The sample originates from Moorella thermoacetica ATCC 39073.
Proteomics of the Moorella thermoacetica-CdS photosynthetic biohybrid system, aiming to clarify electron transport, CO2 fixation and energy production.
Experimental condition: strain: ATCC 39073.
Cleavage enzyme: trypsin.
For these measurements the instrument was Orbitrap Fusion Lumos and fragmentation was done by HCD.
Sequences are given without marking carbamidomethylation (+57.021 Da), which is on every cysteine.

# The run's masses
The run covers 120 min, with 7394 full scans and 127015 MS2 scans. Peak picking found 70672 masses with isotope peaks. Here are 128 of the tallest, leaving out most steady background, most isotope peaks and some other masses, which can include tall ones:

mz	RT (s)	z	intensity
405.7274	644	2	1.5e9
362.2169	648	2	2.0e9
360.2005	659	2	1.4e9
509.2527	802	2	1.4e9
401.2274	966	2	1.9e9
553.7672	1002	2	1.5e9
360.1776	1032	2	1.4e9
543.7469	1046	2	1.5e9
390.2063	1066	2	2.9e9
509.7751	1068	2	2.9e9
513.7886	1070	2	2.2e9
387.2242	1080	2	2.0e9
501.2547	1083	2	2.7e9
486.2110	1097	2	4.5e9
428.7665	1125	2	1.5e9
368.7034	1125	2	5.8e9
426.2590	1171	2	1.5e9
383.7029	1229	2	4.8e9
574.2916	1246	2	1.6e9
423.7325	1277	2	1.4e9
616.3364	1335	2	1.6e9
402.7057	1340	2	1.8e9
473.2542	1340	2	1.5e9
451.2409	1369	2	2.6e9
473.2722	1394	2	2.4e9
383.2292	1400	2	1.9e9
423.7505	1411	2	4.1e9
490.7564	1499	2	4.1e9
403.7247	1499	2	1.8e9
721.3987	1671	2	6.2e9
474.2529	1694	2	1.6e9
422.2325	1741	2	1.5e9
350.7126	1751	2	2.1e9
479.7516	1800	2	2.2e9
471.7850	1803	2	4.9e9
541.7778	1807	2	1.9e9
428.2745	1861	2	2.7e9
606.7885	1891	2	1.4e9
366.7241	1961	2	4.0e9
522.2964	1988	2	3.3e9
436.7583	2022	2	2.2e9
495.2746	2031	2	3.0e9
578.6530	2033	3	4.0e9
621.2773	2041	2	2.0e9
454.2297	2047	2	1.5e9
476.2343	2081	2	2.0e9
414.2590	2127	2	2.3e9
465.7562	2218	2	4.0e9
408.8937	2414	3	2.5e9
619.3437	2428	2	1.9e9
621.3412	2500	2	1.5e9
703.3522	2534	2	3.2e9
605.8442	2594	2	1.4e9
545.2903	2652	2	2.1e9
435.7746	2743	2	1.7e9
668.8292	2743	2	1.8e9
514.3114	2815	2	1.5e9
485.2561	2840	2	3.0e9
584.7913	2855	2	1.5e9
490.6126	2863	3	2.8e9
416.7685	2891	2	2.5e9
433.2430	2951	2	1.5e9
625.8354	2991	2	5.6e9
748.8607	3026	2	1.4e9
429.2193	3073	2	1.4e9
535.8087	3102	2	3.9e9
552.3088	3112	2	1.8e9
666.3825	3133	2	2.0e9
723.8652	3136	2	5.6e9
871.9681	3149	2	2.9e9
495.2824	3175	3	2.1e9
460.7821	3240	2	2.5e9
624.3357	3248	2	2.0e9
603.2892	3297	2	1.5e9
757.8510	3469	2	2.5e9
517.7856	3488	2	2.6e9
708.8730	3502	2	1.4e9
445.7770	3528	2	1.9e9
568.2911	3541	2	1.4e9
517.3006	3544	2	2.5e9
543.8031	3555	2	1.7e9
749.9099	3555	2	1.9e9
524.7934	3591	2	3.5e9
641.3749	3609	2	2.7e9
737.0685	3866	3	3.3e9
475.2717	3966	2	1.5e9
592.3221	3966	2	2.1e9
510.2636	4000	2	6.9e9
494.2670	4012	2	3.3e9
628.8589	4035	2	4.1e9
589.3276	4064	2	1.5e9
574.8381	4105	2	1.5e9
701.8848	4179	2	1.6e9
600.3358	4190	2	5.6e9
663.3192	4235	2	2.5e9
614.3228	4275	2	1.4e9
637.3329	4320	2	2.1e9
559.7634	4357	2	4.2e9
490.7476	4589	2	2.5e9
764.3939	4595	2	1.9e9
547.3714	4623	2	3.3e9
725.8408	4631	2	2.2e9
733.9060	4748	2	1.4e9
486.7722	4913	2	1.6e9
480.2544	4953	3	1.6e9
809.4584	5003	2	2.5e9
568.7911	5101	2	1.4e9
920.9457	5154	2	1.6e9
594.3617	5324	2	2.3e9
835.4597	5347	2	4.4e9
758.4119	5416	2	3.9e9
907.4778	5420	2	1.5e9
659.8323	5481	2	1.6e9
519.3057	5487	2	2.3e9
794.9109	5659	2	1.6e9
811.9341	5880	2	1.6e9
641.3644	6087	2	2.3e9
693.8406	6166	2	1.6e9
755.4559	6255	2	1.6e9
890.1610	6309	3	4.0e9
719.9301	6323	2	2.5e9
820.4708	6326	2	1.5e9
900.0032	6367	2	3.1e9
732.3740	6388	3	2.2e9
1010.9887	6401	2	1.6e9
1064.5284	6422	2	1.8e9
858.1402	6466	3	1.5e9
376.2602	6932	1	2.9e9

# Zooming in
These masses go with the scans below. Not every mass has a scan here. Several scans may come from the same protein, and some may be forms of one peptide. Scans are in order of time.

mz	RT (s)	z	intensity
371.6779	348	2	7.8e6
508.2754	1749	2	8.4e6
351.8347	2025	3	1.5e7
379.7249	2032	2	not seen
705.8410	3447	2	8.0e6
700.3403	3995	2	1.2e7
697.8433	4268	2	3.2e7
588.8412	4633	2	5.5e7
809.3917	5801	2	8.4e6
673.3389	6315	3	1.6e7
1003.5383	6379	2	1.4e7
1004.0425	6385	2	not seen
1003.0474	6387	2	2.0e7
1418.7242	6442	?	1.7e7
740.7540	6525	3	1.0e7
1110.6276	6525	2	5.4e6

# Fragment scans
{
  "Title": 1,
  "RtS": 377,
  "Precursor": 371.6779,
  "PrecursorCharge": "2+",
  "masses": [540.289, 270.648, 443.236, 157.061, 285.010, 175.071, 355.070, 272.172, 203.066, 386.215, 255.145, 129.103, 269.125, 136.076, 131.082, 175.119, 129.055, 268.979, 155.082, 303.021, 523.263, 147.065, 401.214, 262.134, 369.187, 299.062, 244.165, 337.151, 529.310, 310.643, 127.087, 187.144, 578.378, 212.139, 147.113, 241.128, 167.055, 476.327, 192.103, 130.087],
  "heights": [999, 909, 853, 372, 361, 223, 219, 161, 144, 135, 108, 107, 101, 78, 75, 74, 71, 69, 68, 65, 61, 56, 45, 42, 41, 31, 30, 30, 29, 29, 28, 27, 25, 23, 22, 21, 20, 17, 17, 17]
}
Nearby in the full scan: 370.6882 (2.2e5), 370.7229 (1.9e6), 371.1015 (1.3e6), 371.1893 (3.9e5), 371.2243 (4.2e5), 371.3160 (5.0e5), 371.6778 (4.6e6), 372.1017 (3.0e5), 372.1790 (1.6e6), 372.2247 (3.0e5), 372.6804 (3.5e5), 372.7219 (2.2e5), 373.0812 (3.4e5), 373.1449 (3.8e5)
Candidate peptides:
1. SDPGNPR, high
From: Putative K(+)-stimulated pyrophosphate-energized sodium pump 1 (hppA1, Q2RIS7)
Peak labels: 175.119 (y(1)); 272.172 (y(2)); 386.215 (y(3)); 443.236 (y(4)); 540.289 (y(5)); 270.648 (y(5)^2+); 203.066 (b(2)); 255.145 (y(2)-17); 369.187 (y(3)-17); 523.263 (y(5)-17); 262.134 (y(5)-17^2+); 175.071 (a(2)); 127.087 (int(PG-28)); 155.082 (int(PG)); 269.125 (int(PGN))

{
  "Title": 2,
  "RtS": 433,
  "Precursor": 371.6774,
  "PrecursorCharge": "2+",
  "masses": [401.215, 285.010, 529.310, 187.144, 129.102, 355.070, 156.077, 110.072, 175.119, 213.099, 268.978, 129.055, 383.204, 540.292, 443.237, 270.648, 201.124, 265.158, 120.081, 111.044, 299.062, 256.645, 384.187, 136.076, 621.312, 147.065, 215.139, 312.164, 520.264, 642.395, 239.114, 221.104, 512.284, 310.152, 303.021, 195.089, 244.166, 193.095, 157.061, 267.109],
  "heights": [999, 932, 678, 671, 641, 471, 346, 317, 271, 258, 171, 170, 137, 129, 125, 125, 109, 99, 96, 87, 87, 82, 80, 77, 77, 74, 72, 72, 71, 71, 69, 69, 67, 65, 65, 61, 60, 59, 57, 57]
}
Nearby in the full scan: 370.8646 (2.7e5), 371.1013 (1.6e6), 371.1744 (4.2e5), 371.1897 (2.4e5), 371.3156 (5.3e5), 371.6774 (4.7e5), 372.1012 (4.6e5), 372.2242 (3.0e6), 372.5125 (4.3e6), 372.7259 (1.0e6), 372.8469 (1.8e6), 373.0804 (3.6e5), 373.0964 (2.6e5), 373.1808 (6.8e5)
Same precursor as scan 1. Recurring here: that scan's y(1), y(4), y(5) and y(5)^2+.
Candidate peptides:
1. SDPGNPR, fairly high
From: Putative K(+)-stimulated pyrophosphate-energized sodium pump 1 (hppA1, Q2RIS7)
Peak labels: 175.119 (y(1)); 443.237 (y(4)); 540.292 (y(5)); 270.648 (y(5)^2+)

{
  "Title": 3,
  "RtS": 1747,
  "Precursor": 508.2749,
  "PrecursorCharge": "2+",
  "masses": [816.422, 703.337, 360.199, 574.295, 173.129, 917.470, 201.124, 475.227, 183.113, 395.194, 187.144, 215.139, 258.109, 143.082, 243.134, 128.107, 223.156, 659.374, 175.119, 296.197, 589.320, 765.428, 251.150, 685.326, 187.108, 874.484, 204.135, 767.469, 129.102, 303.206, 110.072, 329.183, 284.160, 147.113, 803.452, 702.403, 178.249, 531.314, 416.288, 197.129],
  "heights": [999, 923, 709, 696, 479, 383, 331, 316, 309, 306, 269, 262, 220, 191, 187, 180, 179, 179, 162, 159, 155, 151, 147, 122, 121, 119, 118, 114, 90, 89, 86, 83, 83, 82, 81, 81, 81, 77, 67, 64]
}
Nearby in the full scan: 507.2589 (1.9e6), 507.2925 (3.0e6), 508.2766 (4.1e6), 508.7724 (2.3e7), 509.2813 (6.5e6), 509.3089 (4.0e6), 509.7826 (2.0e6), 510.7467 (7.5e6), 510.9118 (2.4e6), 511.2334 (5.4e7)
Candidate peptides:
1. AADVGADLVGK, fairly high
From: Putative K(+)-stimulated pyrophosphate-energized sodium pump 1 (hppA1, Q2RIS7) (or a close relative)
Peak labels: 147.113 (y(1)); 204.135 (y(2)); 303.206 (y(3)); 416.288 (y(4)); 531.314 (y(5)); 659.374 (y(7)); 143.082 (b(2)); 258.109 (b(3)); 129.102 (y(1)-18); 187.108 (y(2)-17)
Probable co-eluting peptide: VTLEVDGQR, 2+, precursor 508.77. Ions: 175.119 (y(1)); 201.124 (b(2)); 360.199 (y(3)); 475.227 (y(4)); 574.295 (y(5)); 703.337 (y(6)); 816.422 (y(7)); 917.470 (y(8))

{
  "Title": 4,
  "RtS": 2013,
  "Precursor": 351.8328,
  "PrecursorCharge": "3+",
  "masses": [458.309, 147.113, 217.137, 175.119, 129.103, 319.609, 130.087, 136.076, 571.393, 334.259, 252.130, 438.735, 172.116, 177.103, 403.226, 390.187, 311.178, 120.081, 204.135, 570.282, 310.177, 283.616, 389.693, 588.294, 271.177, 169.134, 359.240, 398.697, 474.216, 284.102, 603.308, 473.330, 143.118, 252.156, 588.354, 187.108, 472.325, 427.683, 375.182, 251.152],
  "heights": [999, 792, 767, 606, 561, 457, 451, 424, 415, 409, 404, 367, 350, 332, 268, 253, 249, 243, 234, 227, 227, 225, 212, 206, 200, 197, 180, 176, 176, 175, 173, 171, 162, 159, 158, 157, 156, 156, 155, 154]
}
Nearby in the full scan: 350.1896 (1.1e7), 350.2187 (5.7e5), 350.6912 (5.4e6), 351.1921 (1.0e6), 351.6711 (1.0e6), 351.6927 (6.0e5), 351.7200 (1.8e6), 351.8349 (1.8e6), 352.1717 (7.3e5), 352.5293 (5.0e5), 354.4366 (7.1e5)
Candidate peptides:
1. AADVGADLVGK plus a calcium ion in place of two protons (+37.947 Da), site not determined, low
From: Putative K(+)-stimulated pyrophosphate-energized sodium pump 1 (hppA1, Q2RIS7) (or a close relative), if the peptide is right
Peak labels: 147.113 (y(1)); 204.135 (y(2)); 398.697 (y(8)^2+); 129.103 (y(1)-18); 130.087 (y(1)-17); 187.108 (y(2)-17); 389.693 (y(8)-18^2+); 390.187 (y(8)-17^2+)

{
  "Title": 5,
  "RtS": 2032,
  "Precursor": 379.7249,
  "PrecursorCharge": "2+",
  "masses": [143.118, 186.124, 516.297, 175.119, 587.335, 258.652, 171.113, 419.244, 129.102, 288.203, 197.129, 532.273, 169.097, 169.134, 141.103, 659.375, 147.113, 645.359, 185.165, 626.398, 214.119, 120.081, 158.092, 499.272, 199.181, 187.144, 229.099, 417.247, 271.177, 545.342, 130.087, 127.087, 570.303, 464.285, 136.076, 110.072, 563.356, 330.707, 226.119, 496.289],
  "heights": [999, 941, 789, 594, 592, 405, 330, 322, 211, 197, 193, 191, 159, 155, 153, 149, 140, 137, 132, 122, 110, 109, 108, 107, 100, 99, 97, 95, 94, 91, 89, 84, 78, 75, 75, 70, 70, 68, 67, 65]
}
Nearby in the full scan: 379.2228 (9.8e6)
Candidate peptides:
1. VGADLVGK, low
From: Putative K(+)-stimulated pyrophosphate-energized sodium pump 1 (hppA1, Q2RIS7) (or a close relative), if the peptide is right
Peak labels: 147.113 (y(1)); 659.375 (y(7)); 130.087 (y(1)-17); 186.124 (y(2)-18); 129.102 (a(2))

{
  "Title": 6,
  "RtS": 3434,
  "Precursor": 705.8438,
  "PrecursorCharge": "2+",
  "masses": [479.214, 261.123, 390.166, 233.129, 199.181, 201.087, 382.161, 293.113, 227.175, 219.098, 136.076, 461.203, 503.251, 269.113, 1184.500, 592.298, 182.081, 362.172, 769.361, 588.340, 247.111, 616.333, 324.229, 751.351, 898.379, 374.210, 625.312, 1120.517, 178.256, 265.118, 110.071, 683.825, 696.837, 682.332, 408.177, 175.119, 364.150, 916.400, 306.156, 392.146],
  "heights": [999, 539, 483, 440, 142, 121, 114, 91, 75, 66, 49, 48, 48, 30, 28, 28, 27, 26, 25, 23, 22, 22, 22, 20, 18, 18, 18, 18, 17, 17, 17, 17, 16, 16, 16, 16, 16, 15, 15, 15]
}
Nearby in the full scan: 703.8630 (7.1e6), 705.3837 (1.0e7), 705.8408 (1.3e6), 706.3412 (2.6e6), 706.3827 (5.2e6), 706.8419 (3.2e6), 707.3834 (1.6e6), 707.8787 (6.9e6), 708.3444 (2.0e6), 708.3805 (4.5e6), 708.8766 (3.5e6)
Candidate peptides: unassigned

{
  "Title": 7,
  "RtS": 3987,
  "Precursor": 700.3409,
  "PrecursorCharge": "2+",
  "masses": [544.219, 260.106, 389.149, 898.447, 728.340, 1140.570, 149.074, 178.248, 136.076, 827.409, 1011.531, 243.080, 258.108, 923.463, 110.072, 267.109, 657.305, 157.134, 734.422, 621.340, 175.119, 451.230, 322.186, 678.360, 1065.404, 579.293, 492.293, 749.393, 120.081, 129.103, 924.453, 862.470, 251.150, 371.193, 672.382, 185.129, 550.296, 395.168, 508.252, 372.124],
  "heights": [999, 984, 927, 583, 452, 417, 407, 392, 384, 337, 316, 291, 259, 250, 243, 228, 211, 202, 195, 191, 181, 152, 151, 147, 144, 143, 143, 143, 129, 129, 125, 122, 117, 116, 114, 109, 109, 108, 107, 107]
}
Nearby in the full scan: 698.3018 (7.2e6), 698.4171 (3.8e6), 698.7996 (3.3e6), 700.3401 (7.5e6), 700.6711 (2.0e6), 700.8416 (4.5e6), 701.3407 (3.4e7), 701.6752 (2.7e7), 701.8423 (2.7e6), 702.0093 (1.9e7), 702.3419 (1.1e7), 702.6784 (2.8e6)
Candidate peptides:
1. MQEIAVAIHEGAM, high
From: Putative K(+)-stimulated pyrophosphate-energized sodium pump 1 (hppA1, Q2RIS7)
Peak labels: 544.219 (y(5)); 657.305 (y(6)); 728.340 (y(7)); 827.409 (y(8)); 898.447 (y(9)); 1011.531 (y(10)); 1140.570 (y(11)); 260.106 (b(2)); 389.149 (b(3)); 243.080 (b(2)-17); 372.124 (b(3)-17); 157.134 (int(IA-28)); 185.129 (int(IA)); 251.150 (int(IH)); 258.108 (int(QE)); 267.109 (int(HE)); 322.186 (int(AIH)); 371.193 (int(QEI)); 395.168 (int(HEGA)); 451.230 (int(AIHE)); 110.072 (imm. H)

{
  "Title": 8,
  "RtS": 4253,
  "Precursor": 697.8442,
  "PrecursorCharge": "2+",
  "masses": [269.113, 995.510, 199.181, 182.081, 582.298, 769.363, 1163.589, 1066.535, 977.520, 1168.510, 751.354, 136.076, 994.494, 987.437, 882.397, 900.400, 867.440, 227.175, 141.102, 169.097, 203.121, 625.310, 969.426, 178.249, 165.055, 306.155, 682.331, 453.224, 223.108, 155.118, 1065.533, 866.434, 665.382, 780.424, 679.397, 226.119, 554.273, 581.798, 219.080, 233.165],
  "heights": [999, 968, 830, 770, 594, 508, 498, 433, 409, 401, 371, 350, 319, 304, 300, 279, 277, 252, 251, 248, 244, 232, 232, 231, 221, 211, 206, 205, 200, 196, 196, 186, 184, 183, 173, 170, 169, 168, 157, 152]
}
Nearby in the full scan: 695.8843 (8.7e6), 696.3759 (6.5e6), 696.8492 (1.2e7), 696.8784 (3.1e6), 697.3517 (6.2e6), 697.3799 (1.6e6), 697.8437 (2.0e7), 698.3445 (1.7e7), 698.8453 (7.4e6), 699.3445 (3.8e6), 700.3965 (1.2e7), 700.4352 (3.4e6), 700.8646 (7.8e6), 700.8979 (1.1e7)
Candidate peptides:
1. LLPAHFTAGSMSY, medium
From: Putative K(+)-stimulated pyrophosphate-energized sodium pump 1 (hppA1, Q2RIS7), if the peptide is right
Peak labels: 182.081 (y(1)); 269.113 (y(2)); 1168.510 (y(11)); 227.175 (b(2)); 679.397 (b(6)); 977.520 (b(10)-18); 199.181 (a(2)); 306.155 (int(PAH)); 453.224 (int(PAHF)); 554.273 (int(PAHFT)); 625.310 (int(PAHFTA)); 136.076 (imm. Y)

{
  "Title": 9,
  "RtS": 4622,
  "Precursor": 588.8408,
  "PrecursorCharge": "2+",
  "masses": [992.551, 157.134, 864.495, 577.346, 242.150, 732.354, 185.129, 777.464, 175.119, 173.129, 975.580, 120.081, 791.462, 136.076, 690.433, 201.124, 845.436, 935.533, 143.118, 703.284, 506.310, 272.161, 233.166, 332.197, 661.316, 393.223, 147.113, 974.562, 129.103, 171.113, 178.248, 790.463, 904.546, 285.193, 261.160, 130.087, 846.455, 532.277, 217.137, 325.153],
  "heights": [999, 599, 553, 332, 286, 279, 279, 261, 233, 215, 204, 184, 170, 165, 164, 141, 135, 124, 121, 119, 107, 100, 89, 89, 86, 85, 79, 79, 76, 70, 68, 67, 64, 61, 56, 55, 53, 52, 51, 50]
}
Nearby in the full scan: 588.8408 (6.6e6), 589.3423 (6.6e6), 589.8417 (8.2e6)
Candidate peptides:
1. ALGASSIALFAR, high
From: Putative K(+)-stimulated pyrophosphate-energized sodium pump 1 (hppA1, Q2RIS7)
Peak labels: 175.119 (y(1)); 393.223 (y(3)); 506.310 (y(4)); 577.346 (y(5)); 690.433 (y(6)); 777.464 (y(7)); 864.495 (y(8)); 935.533 (y(9)); 992.551 (y(10)); 185.129 (b(2)); 242.150 (b(3)); 157.134 (a(2)); 143.118 (int(LG-28)); 171.113 (int(LG)); 173.129 (int(SI-28)); 201.124 (int(SI)); 233.166 (int(LF-28)); 261.160 (int(LF)); 272.161 (int(SIA)); 332.197 (int(ALF)); 120.081 (imm. F)

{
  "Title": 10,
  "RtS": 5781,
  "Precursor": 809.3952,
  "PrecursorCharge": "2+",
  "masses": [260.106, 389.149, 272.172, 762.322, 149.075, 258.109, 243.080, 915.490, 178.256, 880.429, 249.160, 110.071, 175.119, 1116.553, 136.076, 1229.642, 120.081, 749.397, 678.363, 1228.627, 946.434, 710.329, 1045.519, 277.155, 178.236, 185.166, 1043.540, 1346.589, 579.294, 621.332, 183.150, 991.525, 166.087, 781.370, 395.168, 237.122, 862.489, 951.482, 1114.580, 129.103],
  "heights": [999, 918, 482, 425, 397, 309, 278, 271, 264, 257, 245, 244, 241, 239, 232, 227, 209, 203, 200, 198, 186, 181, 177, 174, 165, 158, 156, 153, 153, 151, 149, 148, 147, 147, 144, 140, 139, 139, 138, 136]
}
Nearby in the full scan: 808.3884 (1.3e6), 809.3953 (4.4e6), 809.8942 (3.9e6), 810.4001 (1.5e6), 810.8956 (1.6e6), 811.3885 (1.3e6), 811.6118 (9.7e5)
Compared with scan 7, this peptide measures about 218.11 Da heavier. Recurring here: that scan's b(2) and b(3). Shifted by that mass: scan 7's y(5) to 762.322 (y(7) here), y(7) to 946.434 (y(9) here), y(8) to 1045.519 (y(10) here), y(9) to 1116.553 (y(11) here), y(10) to 1229.642 (y(12) here).
Candidate peptides:
1. MQEIAVAIHEGAMAF, high
From: Putative K(+)-stimulated pyrophosphate-energized sodium pump 1 (hppA1, Q2RIS7)
Peak labels: 166.087 (y(1)); 237.122 (y(2)); 762.322 (y(7)); 946.434 (y(9)); 1045.519 (y(10)); 1116.553 (y(11)); 1229.642 (y(12)); 260.106 (b(2)); 389.149 (b(3)); 243.080 (b(2)-17); 258.109 (int(QE)); 395.168 (int(HEGA)); 110.071 (imm. H); 120.081 (imm. F)

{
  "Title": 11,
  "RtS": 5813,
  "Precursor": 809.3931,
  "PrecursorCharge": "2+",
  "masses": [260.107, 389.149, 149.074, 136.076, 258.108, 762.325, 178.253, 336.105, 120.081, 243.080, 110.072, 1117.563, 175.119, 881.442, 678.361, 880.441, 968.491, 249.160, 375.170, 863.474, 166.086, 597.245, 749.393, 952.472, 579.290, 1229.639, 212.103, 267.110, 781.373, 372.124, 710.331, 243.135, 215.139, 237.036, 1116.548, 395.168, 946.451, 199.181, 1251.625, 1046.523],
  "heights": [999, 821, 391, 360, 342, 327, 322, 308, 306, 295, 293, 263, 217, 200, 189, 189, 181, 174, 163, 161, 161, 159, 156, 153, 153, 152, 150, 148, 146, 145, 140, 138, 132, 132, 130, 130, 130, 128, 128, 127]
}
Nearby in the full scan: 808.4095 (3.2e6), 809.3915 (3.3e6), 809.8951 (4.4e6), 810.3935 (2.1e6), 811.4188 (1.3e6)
Same precursor as scan 10. Recurring here: that scan's b(2), b(3), y(1), y(7), y(9), y(11) and y(12).
Candidate peptides:
1. MQEIAVAIHEGAMAF, fairly high
From: Putative K(+)-stimulated pyrophosphate-energized sodium pump 1 (hppA1, Q2RIS7)
Peak labels: 166.086 (y(1)); 762.325 (y(7)); 946.451 (y(9)); 1116.548 (y(11)); 1229.639 (y(12)); 260.107 (b(2)); 389.149 (b(3)); 243.080 (b(2)-17); 372.124 (b(3)-17); 215.139 (int(EI-28)); 243.135 (int(EI)); 258.108 (int(QE)); 267.110 (int(HE)); 395.168 (int(HEGA)); 110.072 (imm. H); 120.081 (imm. F)

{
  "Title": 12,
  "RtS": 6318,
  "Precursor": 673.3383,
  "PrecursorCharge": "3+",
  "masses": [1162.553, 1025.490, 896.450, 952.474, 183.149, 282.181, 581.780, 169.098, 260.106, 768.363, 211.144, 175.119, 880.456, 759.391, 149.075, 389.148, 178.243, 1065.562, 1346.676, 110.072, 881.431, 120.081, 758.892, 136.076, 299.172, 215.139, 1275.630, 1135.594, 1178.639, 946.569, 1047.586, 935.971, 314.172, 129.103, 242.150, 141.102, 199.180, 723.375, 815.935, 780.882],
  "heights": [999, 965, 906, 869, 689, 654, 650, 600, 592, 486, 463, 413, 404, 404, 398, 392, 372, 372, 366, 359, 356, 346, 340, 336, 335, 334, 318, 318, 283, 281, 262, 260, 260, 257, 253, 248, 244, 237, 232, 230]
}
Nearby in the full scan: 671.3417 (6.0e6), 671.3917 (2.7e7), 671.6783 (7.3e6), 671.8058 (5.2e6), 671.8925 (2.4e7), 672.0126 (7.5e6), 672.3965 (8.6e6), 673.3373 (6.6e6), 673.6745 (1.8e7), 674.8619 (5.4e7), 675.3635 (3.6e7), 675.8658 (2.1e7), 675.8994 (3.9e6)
Against scan 10, the neutral mass is about 400.22 Da heavier. Shared peaks include that scan's b(2) and b(3). Shifted by that mass: that scan's y(7) to 1162.553 (y(10) here), y(9) to 1346.676 (y(12) here).
Candidate peptides:
1. MQEIAVAIHEGAMAFLMR, high
From: Putative K(+)-stimulated pyrophosphate-energized sodium pump 1 (hppA1, Q2RIS7)
Peak labels: 175.119 (y(1)); 896.450 (y(8)); 1025.490 (y(9)); 1162.553 (y(10)); 581.780 (y(10)^2+); 1275.630 (y(11)); 1346.676 (y(12)); 723.375 (y(13)^2+); 758.892 (y(14)^2+); 260.106 (b(2)); 389.148 (b(3)); 242.150 (int(AVA)); 314.172 (int(EIA)); 110.072 (imm. H); 120.081 (imm. F); 759.391 (y(14)^2+ iso1)

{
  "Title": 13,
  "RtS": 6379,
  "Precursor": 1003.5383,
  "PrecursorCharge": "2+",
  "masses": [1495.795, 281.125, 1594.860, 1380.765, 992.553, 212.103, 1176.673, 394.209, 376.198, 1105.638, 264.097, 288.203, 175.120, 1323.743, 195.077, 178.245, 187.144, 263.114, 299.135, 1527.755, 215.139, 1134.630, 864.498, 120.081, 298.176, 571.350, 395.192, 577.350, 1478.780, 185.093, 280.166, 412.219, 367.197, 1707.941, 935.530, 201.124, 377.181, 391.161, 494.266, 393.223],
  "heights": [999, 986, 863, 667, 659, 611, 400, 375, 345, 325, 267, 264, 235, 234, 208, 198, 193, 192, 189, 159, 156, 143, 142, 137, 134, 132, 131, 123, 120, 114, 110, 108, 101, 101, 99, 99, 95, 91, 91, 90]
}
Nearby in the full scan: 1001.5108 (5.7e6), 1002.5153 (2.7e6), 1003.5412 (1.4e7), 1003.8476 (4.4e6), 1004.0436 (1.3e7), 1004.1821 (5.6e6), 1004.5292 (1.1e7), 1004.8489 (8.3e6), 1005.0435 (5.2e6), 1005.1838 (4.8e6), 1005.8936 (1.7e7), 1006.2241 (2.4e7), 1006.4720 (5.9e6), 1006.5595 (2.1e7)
Compared with scan 9, this peptide measures about 829.40 Da heavier. Shared peaks include scan 9's y(1), y(3), y(5), y(8), y(9) and y(10).
Candidate peptides:
1. NPSIVN(+0.98)GFALGASSIALFAR, high
From: Putative K(+)-stimulated pyrophosphate-energized sodium pump 1 (hppA1, Q2RIS7)
Peak labels: 175.120 (y(1)); 393.223 (y(3)); 577.350 (y(5)); 864.498 (y(8)); 935.530 (y(9)); 992.553 (y(10)); 1105.638 (y(11)); 1176.673 (y(12)); 1323.743 (y(13)); 1380.765 (y(14)); 1495.795 (y(15)); 1594.860 (y(16)); 1707.941 (y(17)); 212.103 (b(2)); 299.135 (b(3)); 412.219 (b(4)); 376.198 (y(3)-17); 195.077 (b(2)-17); 281.125 (b(3)-18); 394.209 (b(4)-18); 395.192 (b(4)-17); 494.266 (b(5)-17); 185.093 (int(PS)); 201.124 (int(SI)); 280.166 (int(PSI-18)); 298.176 (int(PSI)); 391.161 (int(N(+0.98)GFA)); 120.081 (imm. F)

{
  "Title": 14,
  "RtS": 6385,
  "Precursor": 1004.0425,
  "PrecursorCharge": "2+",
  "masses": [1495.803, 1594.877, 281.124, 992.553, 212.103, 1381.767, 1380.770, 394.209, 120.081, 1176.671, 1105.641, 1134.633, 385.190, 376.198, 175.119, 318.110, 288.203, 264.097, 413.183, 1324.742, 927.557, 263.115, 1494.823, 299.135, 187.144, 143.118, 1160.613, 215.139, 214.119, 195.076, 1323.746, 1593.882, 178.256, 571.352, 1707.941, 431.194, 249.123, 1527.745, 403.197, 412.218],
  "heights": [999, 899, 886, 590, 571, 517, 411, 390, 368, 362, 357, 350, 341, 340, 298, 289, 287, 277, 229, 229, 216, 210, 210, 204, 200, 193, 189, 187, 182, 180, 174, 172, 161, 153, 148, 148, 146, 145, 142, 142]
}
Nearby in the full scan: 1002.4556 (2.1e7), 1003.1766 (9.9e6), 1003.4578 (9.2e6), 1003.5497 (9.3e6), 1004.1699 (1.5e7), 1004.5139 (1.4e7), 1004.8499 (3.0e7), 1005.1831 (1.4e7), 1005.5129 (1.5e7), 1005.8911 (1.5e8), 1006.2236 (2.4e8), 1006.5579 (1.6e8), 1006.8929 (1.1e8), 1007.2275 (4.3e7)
Candidate peptides:
1. NPSIVN(+0.98)GFALGASSIALFAR as its M+1 isotope, fairly high
From: Putative K(+)-stimulated pyrophosphate-energized sodium pump 1 (hppA1, Q2RIS7)
Peak labels: 175.119 (y(1)); 992.553 (y(10)); 1105.641 (y(11)); 1176.671 (y(12)); 1323.746 (y(13)); 1380.770 (y(14)); 1495.803 (y(15)); 1594.877 (y(16)); 1707.941 (y(17)); 212.103 (b(2)); 299.135 (b(3)); 412.218 (b(4)); 376.198 (y(3)-17); 195.076 (b(2)-17); 281.124 (b(3)-18); 394.209 (b(4)-18); 120.081 (imm. F); 1324.742 (y(13) iso1); 1381.767 (y(14) iso1)

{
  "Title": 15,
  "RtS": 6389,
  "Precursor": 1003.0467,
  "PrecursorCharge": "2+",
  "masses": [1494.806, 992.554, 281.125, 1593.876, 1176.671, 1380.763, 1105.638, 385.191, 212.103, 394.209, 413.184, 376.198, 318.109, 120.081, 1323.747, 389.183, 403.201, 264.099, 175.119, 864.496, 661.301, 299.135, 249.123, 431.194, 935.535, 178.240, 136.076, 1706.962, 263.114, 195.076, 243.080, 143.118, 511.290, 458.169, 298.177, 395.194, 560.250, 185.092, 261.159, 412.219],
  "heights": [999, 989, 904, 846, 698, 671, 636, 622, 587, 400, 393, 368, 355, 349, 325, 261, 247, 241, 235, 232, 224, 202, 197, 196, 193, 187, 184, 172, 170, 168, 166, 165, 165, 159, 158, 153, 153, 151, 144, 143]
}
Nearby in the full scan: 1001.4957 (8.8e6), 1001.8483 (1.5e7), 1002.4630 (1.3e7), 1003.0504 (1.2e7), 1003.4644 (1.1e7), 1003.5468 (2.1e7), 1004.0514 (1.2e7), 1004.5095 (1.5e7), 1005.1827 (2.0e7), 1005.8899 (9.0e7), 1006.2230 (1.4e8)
Against scan 13, this peptide measures about 0.98 Da lighter. The peaks in common include scan 13's y(1), y(8), y(9), y(10), y(11), y(12), y(13) and y(14). Shifted by that mass: scan 13's y(15) to 1494.806, y(16) to 1593.876, y(17) to 1706.962.
Candidate peptides:
1. NPSIVNGFALGASSIALFAR, high
From: Putative K(+)-stimulated pyrophosphate-energized sodium pump 1 (hppA1, Q2RIS7)
Peak labels: 175.119 (y(1)); 864.496 (y(8)); 935.535 (y(9)); 992.554 (y(10)); 1105.638 (y(11)); 1176.671 (y(12)); 1323.747 (y(13)); 1380.763 (y(14)); 1494.806 (y(15)); 1593.876 (y(16)); 1706.962 (y(17)); 212.103 (b(2)); 299.135 (b(3)); 412.219 (b(4)); 511.290 (b(5)); 376.198 (y(3)-17); 195.076 (b(2)-17); 281.125 (b(3)-18); 394.209 (b(4)-18); 395.194 (b(4)-17); 185.092 (int(PS)); 261.159 (int(LF)); 298.177 (int(PSI)); 120.081 (imm. F)

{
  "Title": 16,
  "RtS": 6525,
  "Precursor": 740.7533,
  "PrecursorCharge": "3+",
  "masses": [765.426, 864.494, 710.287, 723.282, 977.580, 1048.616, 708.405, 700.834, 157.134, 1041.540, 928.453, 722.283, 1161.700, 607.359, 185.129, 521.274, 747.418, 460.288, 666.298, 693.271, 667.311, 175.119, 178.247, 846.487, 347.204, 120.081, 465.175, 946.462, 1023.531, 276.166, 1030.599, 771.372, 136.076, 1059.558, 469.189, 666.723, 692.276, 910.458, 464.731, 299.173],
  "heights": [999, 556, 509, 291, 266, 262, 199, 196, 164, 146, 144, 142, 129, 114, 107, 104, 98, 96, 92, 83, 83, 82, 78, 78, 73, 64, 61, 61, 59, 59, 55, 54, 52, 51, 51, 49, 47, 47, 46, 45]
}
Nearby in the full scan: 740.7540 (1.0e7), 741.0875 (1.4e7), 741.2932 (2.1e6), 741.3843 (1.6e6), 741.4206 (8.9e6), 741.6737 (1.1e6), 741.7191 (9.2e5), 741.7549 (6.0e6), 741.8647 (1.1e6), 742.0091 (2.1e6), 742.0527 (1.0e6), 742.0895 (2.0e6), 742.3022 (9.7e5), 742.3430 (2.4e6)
Candidate peptides:
1. ALNTGTMVASILAIVGTFLATR, high
From: Putative K(+)-stimulated pyrophosphate-energized sodium pump 1 (hppA1, Q2RIS7)
Peak labels: 175.119 (y(1)); 276.166 (y(2)); 347.204 (y(3)); 460.288 (y(4)); 607.359 (y(5)); 708.405 (y(6)); 765.426 (y(7)); 864.494 (y(8)); 977.580 (y(9)); 1048.616 (y(10)); 1161.700 (y(11)); 185.129 (b(2)); 299.173 (b(3)); 946.462 (b(10)); 1059.558 (b(11)); 747.418 (y(7)-18); 846.487 (y(8)-18); 1030.599 (y(10)-18); 771.372 (b(8)-17); 928.453 (b(10)-18); 1041.540 (b(11)-18); 157.134 (a(2)); 120.081 (imm. F)

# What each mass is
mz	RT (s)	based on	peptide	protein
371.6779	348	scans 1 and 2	SDPGNPR	hppA1
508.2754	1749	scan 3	AADVGADLVGK	hppA1 (or a close relative)
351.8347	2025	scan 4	AADVGADLVGK and a calcium ion in place of two protons (+37.947 Da), position not fixed by the fragments (only a guess)	hppA1 (or a close relative), if the peptide is right
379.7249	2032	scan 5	VGADLVGK (uncertain)	hppA1 (or a close relative), if the peptide is right
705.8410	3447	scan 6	unassigned	-
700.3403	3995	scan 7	MQEIAVAIHEGAM	hppA1
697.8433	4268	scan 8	LLPAHFTAGSMSY (uncertain)	hppA1, if the peptide is right
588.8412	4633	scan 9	ALGASSIALFAR	hppA1
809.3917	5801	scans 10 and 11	MQEIAVAIHEGAMAF	hppA1
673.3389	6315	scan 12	MQEIAVAIHEGAMAFLMR	hppA1
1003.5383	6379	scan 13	NPSIVN(+0.98)GFALGASSIALFAR	hppA1
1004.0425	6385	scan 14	NPSIVN(+0.98)GFALGASSIALFAR as its M+1 isotope	hppA1
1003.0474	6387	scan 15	NPSIVNGFALGASSIALFAR	hppA1
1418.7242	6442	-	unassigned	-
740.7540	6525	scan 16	ALNTGTMVASILAIVGTFLATR	hppA1
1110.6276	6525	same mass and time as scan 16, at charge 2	ALNTGTMVASILAIVGTFLATR	hppA1

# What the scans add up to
- Scans 1, 2, 3, 7, 9, 10, 11, 12, 13, 14, 15 and 16: 8 peptides of Putative K(+)-stimulated pyrophosphate-energized sodium pump 1 (hppA1, Q2RIS7). These scans cover residues 26-50, 155-174, 183-193 and 283-304 of its 672 residues. 1 of the peptides could also come from a close relative. Scans 4, 5 and 8 may belong here too.